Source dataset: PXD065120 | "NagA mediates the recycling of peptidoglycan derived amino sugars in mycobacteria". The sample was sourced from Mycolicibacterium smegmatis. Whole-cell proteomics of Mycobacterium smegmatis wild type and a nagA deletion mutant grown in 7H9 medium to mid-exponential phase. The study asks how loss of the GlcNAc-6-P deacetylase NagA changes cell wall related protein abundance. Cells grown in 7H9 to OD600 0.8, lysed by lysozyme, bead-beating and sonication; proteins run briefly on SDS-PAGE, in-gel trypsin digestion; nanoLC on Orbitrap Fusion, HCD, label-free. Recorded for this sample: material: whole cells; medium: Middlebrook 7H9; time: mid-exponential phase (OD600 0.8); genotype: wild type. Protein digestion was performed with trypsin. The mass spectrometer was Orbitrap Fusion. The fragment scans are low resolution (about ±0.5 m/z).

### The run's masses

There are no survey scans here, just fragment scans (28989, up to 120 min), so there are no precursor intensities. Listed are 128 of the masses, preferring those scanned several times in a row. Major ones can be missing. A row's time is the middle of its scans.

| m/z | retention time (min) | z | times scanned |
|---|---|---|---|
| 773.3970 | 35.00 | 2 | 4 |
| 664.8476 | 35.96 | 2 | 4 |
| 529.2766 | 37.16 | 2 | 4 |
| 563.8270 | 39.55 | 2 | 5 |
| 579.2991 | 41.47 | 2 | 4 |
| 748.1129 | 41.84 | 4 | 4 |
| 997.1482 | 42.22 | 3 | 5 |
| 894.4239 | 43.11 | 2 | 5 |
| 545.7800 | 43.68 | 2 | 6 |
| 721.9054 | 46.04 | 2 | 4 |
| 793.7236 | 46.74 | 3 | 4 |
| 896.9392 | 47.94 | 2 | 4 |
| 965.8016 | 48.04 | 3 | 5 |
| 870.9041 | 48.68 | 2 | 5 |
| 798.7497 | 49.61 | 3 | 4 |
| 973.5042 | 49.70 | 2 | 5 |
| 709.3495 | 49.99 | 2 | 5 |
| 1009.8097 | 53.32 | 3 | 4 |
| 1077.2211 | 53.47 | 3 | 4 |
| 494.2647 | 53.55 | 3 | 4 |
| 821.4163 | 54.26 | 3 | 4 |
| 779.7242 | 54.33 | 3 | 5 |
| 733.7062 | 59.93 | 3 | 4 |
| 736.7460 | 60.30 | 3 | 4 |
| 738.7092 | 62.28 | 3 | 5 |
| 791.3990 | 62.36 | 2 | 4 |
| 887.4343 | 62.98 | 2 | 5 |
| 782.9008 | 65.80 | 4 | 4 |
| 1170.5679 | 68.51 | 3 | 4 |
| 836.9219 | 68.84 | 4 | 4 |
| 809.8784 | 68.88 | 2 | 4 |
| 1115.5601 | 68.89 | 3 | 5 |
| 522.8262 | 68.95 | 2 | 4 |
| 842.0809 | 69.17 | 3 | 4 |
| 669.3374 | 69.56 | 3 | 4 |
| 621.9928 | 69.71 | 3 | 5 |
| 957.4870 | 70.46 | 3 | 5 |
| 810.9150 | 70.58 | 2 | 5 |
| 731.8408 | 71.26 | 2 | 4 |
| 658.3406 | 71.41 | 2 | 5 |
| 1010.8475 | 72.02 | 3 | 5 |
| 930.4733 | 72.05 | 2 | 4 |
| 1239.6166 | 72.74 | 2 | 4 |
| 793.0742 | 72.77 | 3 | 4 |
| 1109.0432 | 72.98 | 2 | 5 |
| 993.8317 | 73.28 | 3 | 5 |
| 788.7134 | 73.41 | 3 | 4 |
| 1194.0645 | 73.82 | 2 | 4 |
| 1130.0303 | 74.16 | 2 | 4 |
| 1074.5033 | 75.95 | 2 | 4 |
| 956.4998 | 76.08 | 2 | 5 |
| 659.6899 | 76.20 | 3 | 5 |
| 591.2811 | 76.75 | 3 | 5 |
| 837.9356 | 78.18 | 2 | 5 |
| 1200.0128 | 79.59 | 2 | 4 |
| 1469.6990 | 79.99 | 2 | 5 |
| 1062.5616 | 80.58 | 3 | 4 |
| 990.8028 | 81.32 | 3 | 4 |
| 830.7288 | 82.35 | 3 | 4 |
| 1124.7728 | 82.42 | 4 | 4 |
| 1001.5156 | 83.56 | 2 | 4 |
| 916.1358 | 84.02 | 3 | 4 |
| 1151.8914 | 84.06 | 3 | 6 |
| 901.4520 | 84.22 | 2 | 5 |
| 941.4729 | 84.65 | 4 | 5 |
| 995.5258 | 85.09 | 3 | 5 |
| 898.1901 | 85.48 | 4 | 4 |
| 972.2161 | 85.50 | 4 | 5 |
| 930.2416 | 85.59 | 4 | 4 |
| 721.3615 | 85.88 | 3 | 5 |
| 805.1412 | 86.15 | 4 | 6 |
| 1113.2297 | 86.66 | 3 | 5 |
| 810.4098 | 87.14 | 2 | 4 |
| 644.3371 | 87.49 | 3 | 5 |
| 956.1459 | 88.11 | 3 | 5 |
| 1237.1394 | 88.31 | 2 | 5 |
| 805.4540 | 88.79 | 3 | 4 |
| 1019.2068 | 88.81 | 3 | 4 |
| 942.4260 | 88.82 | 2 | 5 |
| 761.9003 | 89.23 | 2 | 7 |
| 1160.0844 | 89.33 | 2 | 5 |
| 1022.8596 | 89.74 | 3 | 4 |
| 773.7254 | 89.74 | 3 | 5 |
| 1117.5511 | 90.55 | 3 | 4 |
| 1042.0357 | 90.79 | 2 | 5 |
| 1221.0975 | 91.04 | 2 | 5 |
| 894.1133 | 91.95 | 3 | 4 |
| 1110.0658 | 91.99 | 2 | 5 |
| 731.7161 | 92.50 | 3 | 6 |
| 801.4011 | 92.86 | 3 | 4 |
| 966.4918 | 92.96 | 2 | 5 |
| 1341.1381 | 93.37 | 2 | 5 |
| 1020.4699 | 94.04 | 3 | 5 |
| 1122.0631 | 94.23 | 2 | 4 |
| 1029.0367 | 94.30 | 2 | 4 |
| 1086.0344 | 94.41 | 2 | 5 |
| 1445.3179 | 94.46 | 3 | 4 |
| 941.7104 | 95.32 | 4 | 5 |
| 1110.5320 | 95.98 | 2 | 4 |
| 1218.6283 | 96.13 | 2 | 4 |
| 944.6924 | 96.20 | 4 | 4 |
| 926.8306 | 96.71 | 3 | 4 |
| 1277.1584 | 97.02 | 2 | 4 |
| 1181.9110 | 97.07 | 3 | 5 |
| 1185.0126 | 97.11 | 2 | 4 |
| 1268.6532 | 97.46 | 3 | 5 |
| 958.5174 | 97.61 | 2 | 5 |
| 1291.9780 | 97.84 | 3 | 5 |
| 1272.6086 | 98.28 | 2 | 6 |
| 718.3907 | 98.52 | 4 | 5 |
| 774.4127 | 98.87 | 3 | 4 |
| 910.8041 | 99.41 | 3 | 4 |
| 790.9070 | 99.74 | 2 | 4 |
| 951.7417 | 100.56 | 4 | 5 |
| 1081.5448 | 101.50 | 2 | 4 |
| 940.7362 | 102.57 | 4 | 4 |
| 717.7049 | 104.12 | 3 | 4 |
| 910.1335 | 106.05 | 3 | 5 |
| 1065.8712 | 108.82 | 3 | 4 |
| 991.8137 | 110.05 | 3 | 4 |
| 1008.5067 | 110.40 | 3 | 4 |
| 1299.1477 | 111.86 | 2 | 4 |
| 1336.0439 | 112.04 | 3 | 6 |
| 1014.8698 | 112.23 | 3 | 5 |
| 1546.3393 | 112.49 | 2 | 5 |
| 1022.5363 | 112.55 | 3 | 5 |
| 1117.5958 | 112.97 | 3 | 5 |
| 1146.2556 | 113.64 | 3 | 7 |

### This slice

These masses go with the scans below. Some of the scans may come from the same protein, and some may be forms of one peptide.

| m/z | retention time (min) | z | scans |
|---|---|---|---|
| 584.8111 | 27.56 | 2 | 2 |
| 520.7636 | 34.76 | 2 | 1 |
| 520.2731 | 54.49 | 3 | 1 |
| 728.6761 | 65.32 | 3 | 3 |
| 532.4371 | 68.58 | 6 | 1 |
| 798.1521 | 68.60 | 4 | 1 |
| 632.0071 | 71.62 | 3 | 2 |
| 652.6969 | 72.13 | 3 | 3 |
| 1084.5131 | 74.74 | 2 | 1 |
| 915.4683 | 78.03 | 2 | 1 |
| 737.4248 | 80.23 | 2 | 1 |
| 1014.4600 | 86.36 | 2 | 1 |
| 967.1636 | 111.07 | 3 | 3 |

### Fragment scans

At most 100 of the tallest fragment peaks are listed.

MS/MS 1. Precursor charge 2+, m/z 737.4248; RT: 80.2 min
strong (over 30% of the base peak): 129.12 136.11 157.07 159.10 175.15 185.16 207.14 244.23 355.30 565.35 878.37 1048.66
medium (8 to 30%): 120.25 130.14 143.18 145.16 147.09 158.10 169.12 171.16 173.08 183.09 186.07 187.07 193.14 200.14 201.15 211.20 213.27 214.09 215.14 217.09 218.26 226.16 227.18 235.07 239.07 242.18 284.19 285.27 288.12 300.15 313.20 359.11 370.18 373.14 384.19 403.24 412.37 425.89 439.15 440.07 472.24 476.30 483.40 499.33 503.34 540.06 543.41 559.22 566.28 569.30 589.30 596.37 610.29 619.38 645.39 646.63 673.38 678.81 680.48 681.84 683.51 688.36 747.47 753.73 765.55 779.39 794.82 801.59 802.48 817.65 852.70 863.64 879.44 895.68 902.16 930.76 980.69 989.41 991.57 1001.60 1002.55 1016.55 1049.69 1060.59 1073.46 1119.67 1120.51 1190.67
Peak labels: 175.15 is y1+ +R, 565.35 is y5+, 680.48 is y6+ +D, 779.39 is y7+ +V, 878.37 is y8+ +V, 991.57 is y9+ +L, 1048.66 is y10+ +G, 1119.67 is y11+ +A, 1190.67 is y12+ +A, 645.39 is y13++ +V, 185.16 is b2+ +AI, 284.19 is b3+ +V, 355.30 is b4+ +A, 483.40 is b6+ +AG, 596.37 is b7+ +L, 157.07 is a2+, 136.11 is immonium Y, 566.28 is y5+ 13C, 879.44 is y8+ 13C, 1049.69 is y10+ 13C, 1120.51 is y11+ 13C
Likeliest peptide: AIVAAGLVVDGGIYR (0.99)
Source protein: 6,7-dimethyl-8-ribityllumazine synthase (ribH, A0R6M2)

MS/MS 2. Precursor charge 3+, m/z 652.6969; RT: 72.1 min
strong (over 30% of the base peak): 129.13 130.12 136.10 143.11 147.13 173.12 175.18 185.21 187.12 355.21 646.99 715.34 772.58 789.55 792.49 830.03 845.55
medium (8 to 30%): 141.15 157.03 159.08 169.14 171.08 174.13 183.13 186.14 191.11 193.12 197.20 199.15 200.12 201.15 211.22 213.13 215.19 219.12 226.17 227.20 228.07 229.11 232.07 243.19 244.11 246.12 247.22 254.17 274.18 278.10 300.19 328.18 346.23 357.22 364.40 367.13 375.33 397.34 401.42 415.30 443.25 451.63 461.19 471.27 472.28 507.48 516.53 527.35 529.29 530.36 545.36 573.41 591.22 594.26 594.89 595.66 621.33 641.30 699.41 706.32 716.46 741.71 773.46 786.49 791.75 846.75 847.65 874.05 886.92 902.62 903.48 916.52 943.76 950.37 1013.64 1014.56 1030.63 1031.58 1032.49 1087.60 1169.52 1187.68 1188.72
Peak labels: 147.13 is y1+ +K, 246.12 is y2+ +V, 573.41 is y5+ +RGN, 789.55 is y7+ +TD, 902.62 is y8+ +L, 516.53 is y9++ +E, 1187.68 is y11+ +GV, 594.26 is y11++, 715.34 is y13++ +KL, 772.58 is y14++ +D, 187.12 is b2+ +EG, 300.19 is b3+ +L, 129.13 is y1-H2O+, 169.14 is b2-H2O+, 159.08 is a2+, 646.99 is precursor-H2O+++, 1188.72 is y11+ 13C
Likeliest peptide: EGLLDKLGVELTDRGNVK (0.99)
Source protein: Glutamate synthase, small subunit (MSMEG_6458, A0R683)

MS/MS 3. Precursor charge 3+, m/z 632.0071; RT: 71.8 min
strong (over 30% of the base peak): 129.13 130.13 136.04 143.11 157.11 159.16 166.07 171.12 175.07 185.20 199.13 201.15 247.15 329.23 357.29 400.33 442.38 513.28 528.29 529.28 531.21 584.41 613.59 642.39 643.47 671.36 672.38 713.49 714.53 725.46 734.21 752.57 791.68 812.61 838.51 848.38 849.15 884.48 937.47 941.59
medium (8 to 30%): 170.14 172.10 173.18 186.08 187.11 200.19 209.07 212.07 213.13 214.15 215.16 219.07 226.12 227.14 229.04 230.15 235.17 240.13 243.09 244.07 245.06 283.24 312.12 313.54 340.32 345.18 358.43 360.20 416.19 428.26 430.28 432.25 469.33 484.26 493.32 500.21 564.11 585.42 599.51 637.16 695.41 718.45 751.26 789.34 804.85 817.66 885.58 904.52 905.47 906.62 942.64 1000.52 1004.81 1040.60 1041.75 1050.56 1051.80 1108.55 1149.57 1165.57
Peak labels: 484.26 is y5+, 129.13 is b3++ +KGA, 642.39 is b7+, 713.49 is b8+ +A, 357.29 is b8++, 812.61 is b9+ +V, 442.38 is b10++ +A, 171.12 is y2-H2O+, 240.13 is b3-NH3+, 695.41 is b8-H2O+, 229.04 is b5++ or a3+, 528.29 is b6+ or b12++, 714.53 is b8+ 13C
Likeliest peptide: KGAEAANAVAATLELHASLG (0.98)
Source protein: 6,7-dimethyl-8-ribityllumazine synthase (ribH, A0R6M2)

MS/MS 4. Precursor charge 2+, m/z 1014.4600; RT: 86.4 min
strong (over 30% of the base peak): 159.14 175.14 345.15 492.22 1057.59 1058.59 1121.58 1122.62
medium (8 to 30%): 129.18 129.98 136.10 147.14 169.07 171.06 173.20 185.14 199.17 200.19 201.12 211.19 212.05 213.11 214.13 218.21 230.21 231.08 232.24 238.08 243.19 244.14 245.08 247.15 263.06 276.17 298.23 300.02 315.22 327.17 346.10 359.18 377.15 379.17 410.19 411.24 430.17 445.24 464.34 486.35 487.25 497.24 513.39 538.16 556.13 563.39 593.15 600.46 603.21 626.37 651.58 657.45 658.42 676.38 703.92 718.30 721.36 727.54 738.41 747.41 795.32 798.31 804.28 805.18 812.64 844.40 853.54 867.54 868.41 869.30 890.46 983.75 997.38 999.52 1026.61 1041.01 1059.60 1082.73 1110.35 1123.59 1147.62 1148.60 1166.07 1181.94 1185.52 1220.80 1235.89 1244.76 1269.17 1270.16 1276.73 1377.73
Peak labels: 175.14 is y1+ +R, 379.17 is y3+ +M[Oxidation]G, 868.41 is y8+, 1121.58 is y11+ +PGV, 231.08 is b2+ +DD, 345.15 is b3+ +N, 492.22 is b4+ +F, 327.17 is b3-H2O+, 603.21 is b5-NH3+, 721.36 is b6+ or y7+, 890.46 is b8-NH3+ or y17-H2O++
Likeliest peptide: DDNFQTSVPGVFVAGDM[Oxidation]GR (0.90)
Source protein: Glutamate synthase, small subunit (MSMEG_6458, A0R683)

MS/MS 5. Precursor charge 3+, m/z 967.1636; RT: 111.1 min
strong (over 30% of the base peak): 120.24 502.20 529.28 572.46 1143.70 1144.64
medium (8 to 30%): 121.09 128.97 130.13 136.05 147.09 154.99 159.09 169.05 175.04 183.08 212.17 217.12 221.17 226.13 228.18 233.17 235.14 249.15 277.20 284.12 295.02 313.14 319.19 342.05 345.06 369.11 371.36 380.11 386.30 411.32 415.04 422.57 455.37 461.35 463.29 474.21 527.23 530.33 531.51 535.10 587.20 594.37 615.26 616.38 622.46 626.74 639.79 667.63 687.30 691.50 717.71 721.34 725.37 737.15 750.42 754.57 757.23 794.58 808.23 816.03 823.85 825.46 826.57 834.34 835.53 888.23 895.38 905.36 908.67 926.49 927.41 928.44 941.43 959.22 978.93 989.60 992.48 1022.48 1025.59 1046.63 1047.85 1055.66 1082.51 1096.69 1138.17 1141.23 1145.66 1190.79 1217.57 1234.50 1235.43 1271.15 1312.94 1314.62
Peak labels: 147.09 is y1+ +K, 319.19 is y3+ +TA, 529.28 is y5+ +PL, 989.60 is y9+, 1046.63 is y10+ +G, 1143.70 is y11+ +P, 572.46 is y11++, 228.18 is b2+ +IN, 455.37 is b5+ +GLG, 992.48 is b10+, 1234.50 is b12+ +LE, 691.50 is b13++ +F, 1217.57 is b12-NH3+, 120.24 is immonium F, 530.33 is y5+ 13C, 1235.43 is b12+ 13C
Likeliest peptide: INGLGFSSDTLEFFEVPGAFEIPLTAK (0.90)
Source protein: 6,7-dimethyl-8-ribityllumazine synthase (ribH, A0R6M2)

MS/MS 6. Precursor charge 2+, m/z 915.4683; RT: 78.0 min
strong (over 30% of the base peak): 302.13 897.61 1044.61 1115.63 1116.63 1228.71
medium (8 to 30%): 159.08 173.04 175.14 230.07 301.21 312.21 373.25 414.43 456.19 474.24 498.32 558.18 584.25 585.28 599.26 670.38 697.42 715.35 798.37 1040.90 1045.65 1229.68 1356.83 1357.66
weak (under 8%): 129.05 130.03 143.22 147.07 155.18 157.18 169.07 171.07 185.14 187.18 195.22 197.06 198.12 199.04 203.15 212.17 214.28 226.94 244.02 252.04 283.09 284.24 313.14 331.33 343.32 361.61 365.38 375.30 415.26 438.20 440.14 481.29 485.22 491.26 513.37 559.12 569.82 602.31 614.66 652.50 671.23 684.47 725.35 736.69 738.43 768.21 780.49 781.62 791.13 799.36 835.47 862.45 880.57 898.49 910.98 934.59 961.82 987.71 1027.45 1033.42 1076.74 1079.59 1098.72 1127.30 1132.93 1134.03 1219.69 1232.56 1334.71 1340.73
Peak labels: 312.21 is y2+ +HR, 498.32 is y3+ +W, 599.26 is y4+ +T, 670.38 is y5+ +A, 798.37 is y6+ +Q, 897.61 is y7+ +V, 1044.61 is y8+ +F, 1115.63 is y9+ +A, 558.18 is y9++, 1228.71 is y10+ +I, 1356.83 is y11+ +Q, 203.15 is b2+ +SD, 302.13 is b3+ +V, 373.25 is b4+ +A, 474.24 is b5+ +T, 602.31 is b6+ +Q, 715.35 is b7+ +I, 157.18 is y1-H2O+, 481.29 is y3-NH3+, 780.49 is y6-H2O+, 880.57 is y7-NH3+, 185.14 is b2-H2O+, 456.19 is b5-H2O+, 584.25 is b6-H2O+, 697.42 is b7-H2O+, 175.14 is y1+ or a2+, 159.08 is immonium W, 671.23 is y5+ 13C, 799.36 is y6+ 13C, 898.49 is y7+ 13C, 1045.65 is y8+ 13C, 1116.63 is y9+ 13C, 1229.68 is y10+ 13C, 1357.66 is y11+ 13C
Likeliest peptide: SDVATQIAFVQATWHR (0.99)
Source protein: 6,7-dimethyl-8-ribityllumazine synthase (ribH, A0R6M2)

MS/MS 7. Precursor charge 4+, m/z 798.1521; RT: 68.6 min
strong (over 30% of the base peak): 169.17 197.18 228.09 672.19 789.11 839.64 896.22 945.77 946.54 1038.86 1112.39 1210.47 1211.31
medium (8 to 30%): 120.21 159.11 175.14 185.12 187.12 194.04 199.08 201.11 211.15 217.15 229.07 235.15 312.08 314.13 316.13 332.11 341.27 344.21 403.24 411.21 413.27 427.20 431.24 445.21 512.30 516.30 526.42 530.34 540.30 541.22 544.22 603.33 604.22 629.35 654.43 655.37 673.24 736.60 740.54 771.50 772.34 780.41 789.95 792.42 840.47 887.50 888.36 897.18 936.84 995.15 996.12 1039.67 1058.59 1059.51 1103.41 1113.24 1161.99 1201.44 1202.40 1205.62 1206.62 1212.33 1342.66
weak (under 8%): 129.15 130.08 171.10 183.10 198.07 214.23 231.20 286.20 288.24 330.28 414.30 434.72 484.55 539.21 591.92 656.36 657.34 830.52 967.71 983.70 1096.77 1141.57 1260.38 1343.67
Peak labels: 175.14 is y1+ +R, 411.21 is y3+ +HV, 540.30 is y4+ +E, 655.37 is y5+ +D, 792.42 is y6+ +H, 1058.59 is y8+ +HE, 1205.62 is y9+ +F, 603.33 is y9++, 1342.66 is y10+ +H, 740.54 is y11++ +H, 789.11 is y12++ +P, 839.64 is y13++ +T, 896.22 is y14++ +L, 945.77 is y15++ +V, 995.15 is y16++ +V, 1038.86 is y17++ +S, 1112.39 is y18++ +F, 1161.99 is y19++ +V, 1210.47 is y20++ +P, 228.09 is b2+ +VQ, 341.27 is b3+ +L, 672.19 is b6+ +DTD, 771.50 is b7+ +V, 967.71 is b9+ +PV, 830.52 is y13-H2O++, 211.15 is b2-NH3+, 539.21 is b5-H2O+, 120.21 is immonium F, 541.22 is y4+ 13C, 673.24 is b6+ 13C, 772.34 is b7+ 13C, 1059.51 is y8+ 13C, 1206.62 is y9+ 13C, 1343.67 is y10+ 13C
Likeliest peptide: VQLDTDVPVFSVVLTPHHFHEHDEHVR (0.99)
Source protein: 6,7-dimethyl-8-ribityllumazine synthase (ribH, A0R6M2)

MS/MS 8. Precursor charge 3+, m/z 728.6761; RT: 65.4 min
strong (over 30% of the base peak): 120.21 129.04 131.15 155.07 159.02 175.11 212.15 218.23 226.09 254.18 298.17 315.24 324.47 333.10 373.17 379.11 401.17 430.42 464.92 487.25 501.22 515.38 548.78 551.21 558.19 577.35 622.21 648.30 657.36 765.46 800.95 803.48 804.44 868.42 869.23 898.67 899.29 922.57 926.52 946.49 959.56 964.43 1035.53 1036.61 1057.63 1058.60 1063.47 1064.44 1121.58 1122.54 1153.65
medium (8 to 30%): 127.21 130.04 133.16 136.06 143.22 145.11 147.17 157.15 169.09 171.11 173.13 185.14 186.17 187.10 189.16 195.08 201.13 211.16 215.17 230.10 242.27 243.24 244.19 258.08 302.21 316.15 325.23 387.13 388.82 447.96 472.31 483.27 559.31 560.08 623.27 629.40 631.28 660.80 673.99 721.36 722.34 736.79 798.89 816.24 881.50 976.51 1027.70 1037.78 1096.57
Compared with scan 4, the neutral mass is about 156.10 Da heavier. Recurring here: scan 4's y1+, y3+, y8+ and y11+. Moved by the same mass: scan 4's b2+ to 387.13 (b3+ here), b3+ to 501.22 (b4+ here), b4+ to 648.30 (b5+ here).
Peak labels: 175.11 is y1+ +R, 379.11 is y3+ +M[Oxidation]G, 551.21 is y5+ +GD, 622.21 is y6+ +A, 721.36 is y7+ +V, 868.42 is y8+ +F, 1121.58 is y11+ +PGV, 899.29 is y17++, 387.13 is b3+ +RDD, 501.22 is b4+ +N, 648.30 is b5+ +F, 388.82 is b6++ +Q, 964.43 is b8+ +TS, 1063.47 is b9+ +V, 631.28 is b5-NH3+, 129.04 is a1+, 244.19 is a2+, 120.21 is immonium F, 623.27 is y6+ 13C, 1064.44 is b9+ 13C, 1122.54 is y11+ 13C
Likeliest peptide: RDDNFQTSVPGVFVAGDM[Oxidation]GR (0.99)
Source protein: Glutamate synthase, small subunit (MSMEG_6458, A0R683)

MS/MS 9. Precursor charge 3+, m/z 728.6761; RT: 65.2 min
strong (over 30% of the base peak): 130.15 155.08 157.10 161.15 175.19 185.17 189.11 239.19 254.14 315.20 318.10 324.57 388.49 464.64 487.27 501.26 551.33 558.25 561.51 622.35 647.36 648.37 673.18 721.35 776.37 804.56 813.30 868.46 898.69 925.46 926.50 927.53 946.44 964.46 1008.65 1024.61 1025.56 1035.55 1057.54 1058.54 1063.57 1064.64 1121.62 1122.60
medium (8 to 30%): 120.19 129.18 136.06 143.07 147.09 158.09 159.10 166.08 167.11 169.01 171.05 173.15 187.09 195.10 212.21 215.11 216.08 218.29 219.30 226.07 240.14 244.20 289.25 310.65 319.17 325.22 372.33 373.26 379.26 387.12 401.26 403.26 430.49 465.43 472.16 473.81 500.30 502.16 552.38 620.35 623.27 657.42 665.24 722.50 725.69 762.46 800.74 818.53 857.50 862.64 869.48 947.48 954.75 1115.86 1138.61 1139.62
The same precursor as scan 8 and at about the same time. Recurring here: that scan's b9+, y1+, y3+, y5+, y6+, y7+, y8+ and y11+.
Peak labels: 175.19 is y1+ +R, 379.26 is y3+ +M[Oxidation]G, 551.33 is y5+ +GD, 622.35 is y6+ +A, 721.35 is y7+ +V, 868.46 is y8+ +F, 1024.61 is y10+ +GV, 1121.62 is y11+ +P, 561.51 is y11++, 501.26 is b4+, 648.37 is b5+ +F, 776.37 is b6+ +Q, 964.46 is b8+ +TS, 1063.57 is b9+ +V, 946.44 is b8-H2O+, 129.18 is a1+, 244.20 is a2+, 620.35 is a5+, 120.19 is immonium F, 502.16 is b4+ 13C, 552.38 is y5+ 13C, 623.27 is y6+ 13C, 869.48 is y8+ 13C, 1064.64 is b9+ 13C, 1122.60 is y11+ 13C
Likeliest peptide: RDDNFQTSVPGVFVAGDM[Oxidation]GR (0.99)
Source protein: Glutamate synthase, small subunit (MSMEG_6458, A0R683)

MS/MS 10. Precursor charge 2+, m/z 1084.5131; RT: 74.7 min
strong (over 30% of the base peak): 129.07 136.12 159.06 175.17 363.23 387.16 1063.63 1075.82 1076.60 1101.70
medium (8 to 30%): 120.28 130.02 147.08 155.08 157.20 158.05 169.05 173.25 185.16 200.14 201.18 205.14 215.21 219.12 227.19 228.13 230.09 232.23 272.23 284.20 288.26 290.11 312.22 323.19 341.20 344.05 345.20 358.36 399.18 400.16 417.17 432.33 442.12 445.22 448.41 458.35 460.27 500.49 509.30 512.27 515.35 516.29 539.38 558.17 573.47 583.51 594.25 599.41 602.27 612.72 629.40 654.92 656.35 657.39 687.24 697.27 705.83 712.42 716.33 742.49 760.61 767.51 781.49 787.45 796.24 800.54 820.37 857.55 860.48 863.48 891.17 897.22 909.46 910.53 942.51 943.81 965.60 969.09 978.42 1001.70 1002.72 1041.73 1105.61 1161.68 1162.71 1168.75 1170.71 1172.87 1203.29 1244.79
Relative to scan 8, this peptide measures about 15.99 Da lighter. The peaks in common include that scan's b3+, b9+ and y1+. Moved by the same mass: that scan's y3+ to 363.23, y11+ to 1105.61.
Peak labels: 175.17 is y1+ +R, 232.23 is y2+ +G, 363.23 is y3+ +M, 1105.61 is y11+, 272.23 is b2+ +RD, 387.16 is b3+ +D, 1063.63 is b9+, 157.20 is y1-H2O+, 215.21 is y2-NH3+, 460.27 is y4-H2O+, 860.48 is b7-NH3+, 129.07 is a1+, 1075.82 is precursor-H2O++, 120.28 is immonium F
Likeliest peptide: RDDNFQTSVPGVFVAGDMGR (0.99)
Source protein: Glutamate synthase, small subunit (MSMEG_6458, A0R683)

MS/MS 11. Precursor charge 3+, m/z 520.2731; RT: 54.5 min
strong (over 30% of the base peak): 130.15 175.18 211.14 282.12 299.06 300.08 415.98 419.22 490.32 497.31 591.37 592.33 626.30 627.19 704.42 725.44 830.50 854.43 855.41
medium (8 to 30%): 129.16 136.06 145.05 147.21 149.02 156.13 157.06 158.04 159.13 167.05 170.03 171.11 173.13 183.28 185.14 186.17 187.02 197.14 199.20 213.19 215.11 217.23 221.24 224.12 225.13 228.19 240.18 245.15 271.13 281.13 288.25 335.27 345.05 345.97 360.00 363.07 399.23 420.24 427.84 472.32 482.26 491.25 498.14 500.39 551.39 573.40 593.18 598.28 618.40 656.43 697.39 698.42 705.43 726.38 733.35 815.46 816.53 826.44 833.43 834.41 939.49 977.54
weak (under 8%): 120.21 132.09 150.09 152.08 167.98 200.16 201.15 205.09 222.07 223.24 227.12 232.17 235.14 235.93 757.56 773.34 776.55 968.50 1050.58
Peak labels: 175.18 is y1+ +R, 288.25 is y2+ +I, 419.22 is y3+ +M, 490.32 is y4+ +A, 591.37 is y5+ +T, 704.42 is y6+ +I, 833.43 is y7+ +E, 228.19 is b2+ +AR, 497.31 is b5+ +PGD, 626.30 is b6+ +E, 725.44 is b7+ +V, 854.43 is b8+ +E, 427.84 is b8++, 472.32 is y4-H2O+, 573.40 is y5-H2O+, 211.14 is b2-NH3+, 1050.58 is b10-H2O+, 598.28 is a6+, 420.24 is y3+ 13C, 491.25 is y4+ 13C, 498.14 is b5+ 13C, 592.33 is y5+ 13C, 627.19 is b6+ 13C, 705.43 is y6+ 13C, 726.38 is b7+ 13C, 834.41 is y7+ 13C, 855.41 is b8+ 13C
Likeliest peptide: ARPGDEVEITAMIR at M+1 (0.90)

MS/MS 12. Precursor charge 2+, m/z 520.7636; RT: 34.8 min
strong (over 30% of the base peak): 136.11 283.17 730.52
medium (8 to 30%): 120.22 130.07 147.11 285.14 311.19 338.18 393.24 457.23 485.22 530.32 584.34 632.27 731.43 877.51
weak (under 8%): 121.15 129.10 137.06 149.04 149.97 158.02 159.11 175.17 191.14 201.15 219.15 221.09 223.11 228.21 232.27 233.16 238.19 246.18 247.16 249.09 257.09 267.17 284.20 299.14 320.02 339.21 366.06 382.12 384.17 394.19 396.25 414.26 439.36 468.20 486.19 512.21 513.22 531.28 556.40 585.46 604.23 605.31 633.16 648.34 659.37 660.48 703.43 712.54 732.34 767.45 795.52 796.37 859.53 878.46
Peak labels: 147.11 is y1+ +K, 246.18 is y2+ +V, 393.24 is y3+ +F, 530.32 is y4+ +H, 659.37 is y5+ +E, 730.52 is y6+ +A, 877.51 is y7+ +F, 311.19 is b2+ +YF, 382.12 is b3+ +A, 648.34 is b5+ +EH, 129.10 is y1-H2O+, 130.07 is y1-NH3+, 228.21 is y2-H2O+, 513.22 is y4-NH3+, 283.17 is a2+, 120.22 is immonium F, 394.19 is y3+ 13C, 531.28 is y4+ 13C, 660.48 is y5+ 13C, 731.43 is y6+ 13C, 878.46 is y7+ 13C
Likeliest peptide: YFAEHFVK (0.99)
Source protein: 6,7-dimethyl-8-ribityllumazine synthase (ribH, A0R6M2)

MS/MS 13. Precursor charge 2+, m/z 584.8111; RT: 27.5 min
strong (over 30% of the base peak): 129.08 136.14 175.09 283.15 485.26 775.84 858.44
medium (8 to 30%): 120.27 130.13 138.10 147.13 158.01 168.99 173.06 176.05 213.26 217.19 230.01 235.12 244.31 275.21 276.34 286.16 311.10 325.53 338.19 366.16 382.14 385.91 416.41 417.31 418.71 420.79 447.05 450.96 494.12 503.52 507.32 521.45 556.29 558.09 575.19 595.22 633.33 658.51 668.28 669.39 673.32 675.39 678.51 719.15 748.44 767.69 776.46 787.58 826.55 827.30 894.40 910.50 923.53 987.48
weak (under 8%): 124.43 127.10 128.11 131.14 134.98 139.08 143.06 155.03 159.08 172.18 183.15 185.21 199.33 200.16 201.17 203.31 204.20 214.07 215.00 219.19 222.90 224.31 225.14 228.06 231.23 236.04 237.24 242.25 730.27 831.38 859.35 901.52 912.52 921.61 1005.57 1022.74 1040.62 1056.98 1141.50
Against scan 12, the neutral mass is about 128.10 Da heavier. The peaks in common include that scan's b2+, b3+ and y1+. Moved by the same mass: scan 12's y3+ to 521.45 (y4+ here), y4+ to 658.51 (y5+ here), y5+ to 787.58 (y6+ here), y6+ to 858.44 (y7+ here).
Peak labels: 147.13 is y1+ +K, 275.21 is y2+ +K, 521.45 is y4+ +FV, 658.51 is y5+ +H, 787.58 is y6+ +E, 858.44 is y7+ +A, 311.10 is b2+ +YF, 382.14 is b3+ +A, 894.40 is b7+, 129.08 is y1-H2O+, 283.15 is a2+, 120.27 is immonium F, 859.35 is y7+ 13C
Likeliest peptide: YFAEHFVKK (0.99)
Source protein: 6,7-dimethyl-8-ribityllumazine synthase (ribH, A0R6M2)

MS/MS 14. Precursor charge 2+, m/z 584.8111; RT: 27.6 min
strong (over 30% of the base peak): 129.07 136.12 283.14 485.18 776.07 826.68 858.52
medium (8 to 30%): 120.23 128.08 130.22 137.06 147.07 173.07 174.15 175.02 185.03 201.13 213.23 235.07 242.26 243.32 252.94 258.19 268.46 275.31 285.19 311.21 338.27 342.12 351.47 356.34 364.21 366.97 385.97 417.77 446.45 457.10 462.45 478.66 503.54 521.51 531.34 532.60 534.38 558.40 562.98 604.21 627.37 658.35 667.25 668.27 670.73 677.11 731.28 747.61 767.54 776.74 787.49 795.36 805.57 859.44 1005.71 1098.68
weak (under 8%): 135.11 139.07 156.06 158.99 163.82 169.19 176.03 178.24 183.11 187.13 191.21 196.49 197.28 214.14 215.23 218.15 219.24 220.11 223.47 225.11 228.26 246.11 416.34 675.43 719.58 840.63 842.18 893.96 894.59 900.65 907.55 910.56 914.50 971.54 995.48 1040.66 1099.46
The same precursor as scan 13 and at about the same time. Recurring here: scan 13's b2+, b7+, y1+, y2+, y4+, y5+, y6+ and y7+.
Peak labels: 147.07 is y1+ +K, 275.31 is y2+ +K, 521.51 is y4+ +FV, 658.35 is y5+ +H, 787.49 is y6+ +E, 858.52 is y7+ +A, 1005.71 is y8+ +F, 311.21 is b2+ +YF, 795.36 is b6+, 894.59 is b7+ +V, 129.07 is y1-H2O+, 258.19 is y2-NH3+, 356.34 is y3-H2O+, 840.63 is y7-H2O+, 364.21 is b3-H2O+, 283.14 is a2+, 120.23 is immonium F, 859.44 is y7+ 13C
Likeliest peptide: YFAEHFVKK (0.99)
Source protein: 6,7-dimethyl-8-ribityllumazine synthase (ribH, A0R6M2)

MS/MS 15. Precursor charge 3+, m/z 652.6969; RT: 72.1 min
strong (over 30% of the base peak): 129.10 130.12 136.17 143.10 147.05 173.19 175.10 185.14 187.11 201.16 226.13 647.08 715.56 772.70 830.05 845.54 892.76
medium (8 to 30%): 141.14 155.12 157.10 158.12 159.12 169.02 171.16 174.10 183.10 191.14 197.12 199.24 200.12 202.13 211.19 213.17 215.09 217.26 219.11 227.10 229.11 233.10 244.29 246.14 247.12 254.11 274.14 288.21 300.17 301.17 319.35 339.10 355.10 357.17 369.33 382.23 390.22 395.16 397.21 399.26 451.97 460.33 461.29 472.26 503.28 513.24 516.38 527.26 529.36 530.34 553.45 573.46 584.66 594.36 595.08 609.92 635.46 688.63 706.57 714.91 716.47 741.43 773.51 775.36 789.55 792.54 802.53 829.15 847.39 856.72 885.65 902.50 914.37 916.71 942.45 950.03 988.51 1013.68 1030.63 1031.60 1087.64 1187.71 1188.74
The same precursor as scan 2 and at about the same time. Shared peaks include that scan's y5+, y7+, y8+, y9++, y11+, y11++, y13++ and y14++.
Peak labels: 147.05 is y1+ +K, 246.14 is y2+ +V, 573.46 is y5+ +RGN, 789.55 is y7+ +TD, 902.50 is y8+ +L, 1031.60 is y9+ +E, 516.38 is y9++, 1187.71 is y11+ +GV, 594.36 is y11++, 714.91 is y13++ +KL, 772.70 is y14++ +D, 829.15 is y15++ +L, 914.37 is y17++ +GL, 187.11 is b2+ +EG, 300.17 is b3+ +L, 129.10 is y1-H2O+, 399.26 is y4-H2O+, 159.12 is a2+, 395.16 is b4-H2O+ or y7++, 647.08 is precursor-H2O+++, 1188.74 is y11+ 13C
Likeliest peptide: EGLLDKLGVELTDRGNVK (0.99)
Source protein: Glutamate synthase, small subunit (MSMEG_6458, A0R683)

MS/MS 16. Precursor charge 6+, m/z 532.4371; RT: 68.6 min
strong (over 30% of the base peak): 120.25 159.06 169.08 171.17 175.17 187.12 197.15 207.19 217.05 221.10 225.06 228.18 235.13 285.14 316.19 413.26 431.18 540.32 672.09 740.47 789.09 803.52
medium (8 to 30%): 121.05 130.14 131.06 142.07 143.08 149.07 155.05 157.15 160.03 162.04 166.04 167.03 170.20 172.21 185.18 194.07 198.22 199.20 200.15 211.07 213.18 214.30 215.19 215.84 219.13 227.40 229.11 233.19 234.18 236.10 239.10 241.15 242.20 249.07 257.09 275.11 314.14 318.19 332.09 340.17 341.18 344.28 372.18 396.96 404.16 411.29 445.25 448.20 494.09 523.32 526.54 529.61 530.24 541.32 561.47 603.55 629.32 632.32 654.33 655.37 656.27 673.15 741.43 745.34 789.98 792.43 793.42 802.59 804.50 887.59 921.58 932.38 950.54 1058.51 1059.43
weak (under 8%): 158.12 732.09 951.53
Same neutral mass as scan 7, in a different charge state and at about the same time. Shared peaks include that scan's y1+, y3+, y4+, y5+, y6+, y8+, y11++ and y12++.
Peak labels: 175.17 is y1+ +R, 411.29 is y3+ +HV, 540.32 is y4+ +E, 655.37 is y5+ +D, 792.43 is y6+ +H, 1058.51 is y8+ +HE, 672.09 is y10++ +HF, 740.47 is y11++ +H, 789.09 is y12++ +P, 228.18 is b2+ +VQ, 157.15 is y1-H2O+, 523.32 is y4-NH3+, 654.33 is b6-H2O+, 950.54 is b9-NH3+ or y24+++, 120.25 is immonium F, 656.27 is y5+ 13C, 793.42 is y6+ 13C, 1059.43 is y8+ 13C
Likeliest peptide: VQLDTDVPVFSVVLTPHHFHEHDEHVR (0.99)
Source protein: 6,7-dimethyl-8-ribityllumazine synthase (ribH, A0R6M2)

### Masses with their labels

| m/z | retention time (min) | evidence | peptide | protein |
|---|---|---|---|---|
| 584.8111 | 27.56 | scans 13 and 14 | YFAEHFVKK | ribH |
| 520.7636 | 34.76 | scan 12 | YFAEHFVK | ribH |
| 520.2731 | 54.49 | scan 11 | ARPGDEVEITAMIR at M+1 | - |
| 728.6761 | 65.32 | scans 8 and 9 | RDDNFQTSVPGVFVAGDM[Oxidation]GR | Glutamate synthase, small subunit (A0R683) |
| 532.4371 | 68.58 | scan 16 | VQLDTDVPVFSVVLTPHHFHEHDEHVR | ribH |
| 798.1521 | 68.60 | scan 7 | VQLDTDVPVFSVVLTPHHFHEHDEHVR | ribH |
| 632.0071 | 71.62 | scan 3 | KGAEAANAVAATLELHASLG | ribH |
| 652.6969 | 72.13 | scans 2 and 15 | EGLLDKLGVELTDRGNVK | Glutamate synthase, small subunit (A0R683) |
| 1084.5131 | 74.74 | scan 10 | RDDNFQTSVPGVFVAGDMGR | Glutamate synthase, small subunit (A0R683) |
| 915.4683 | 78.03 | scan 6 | SDVATQIAFVQATWHR | ribH |
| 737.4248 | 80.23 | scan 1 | AIVAAGLVVDGGIYR | ribH |
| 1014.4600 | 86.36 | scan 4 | DDNFQTSVPGVFVAGDM[Oxidation]GR | Glutamate synthase, small subunit (A0R683) |
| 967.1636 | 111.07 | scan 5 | INGLGFSSDTLEFFEVPGAFEIPLTAK | ribH |

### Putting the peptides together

- Scans 1, 3, 5, 6, 7, 12, 13, 14 and 16: 7 peptides of 6,7-dimethyl-8-ribityllumazine synthase (ribH, A0R6M2). These scans cover residues 2-17, 31-57, 67-81 and 96-150 of its 150 residues.
- Scans 2, 4, 8, 9, 10 and 15: 3 peptides of Glutamate synthase, small subunit (MSMEG_6458, A0R683). These scans cover residues 410-447 of its 488 residues.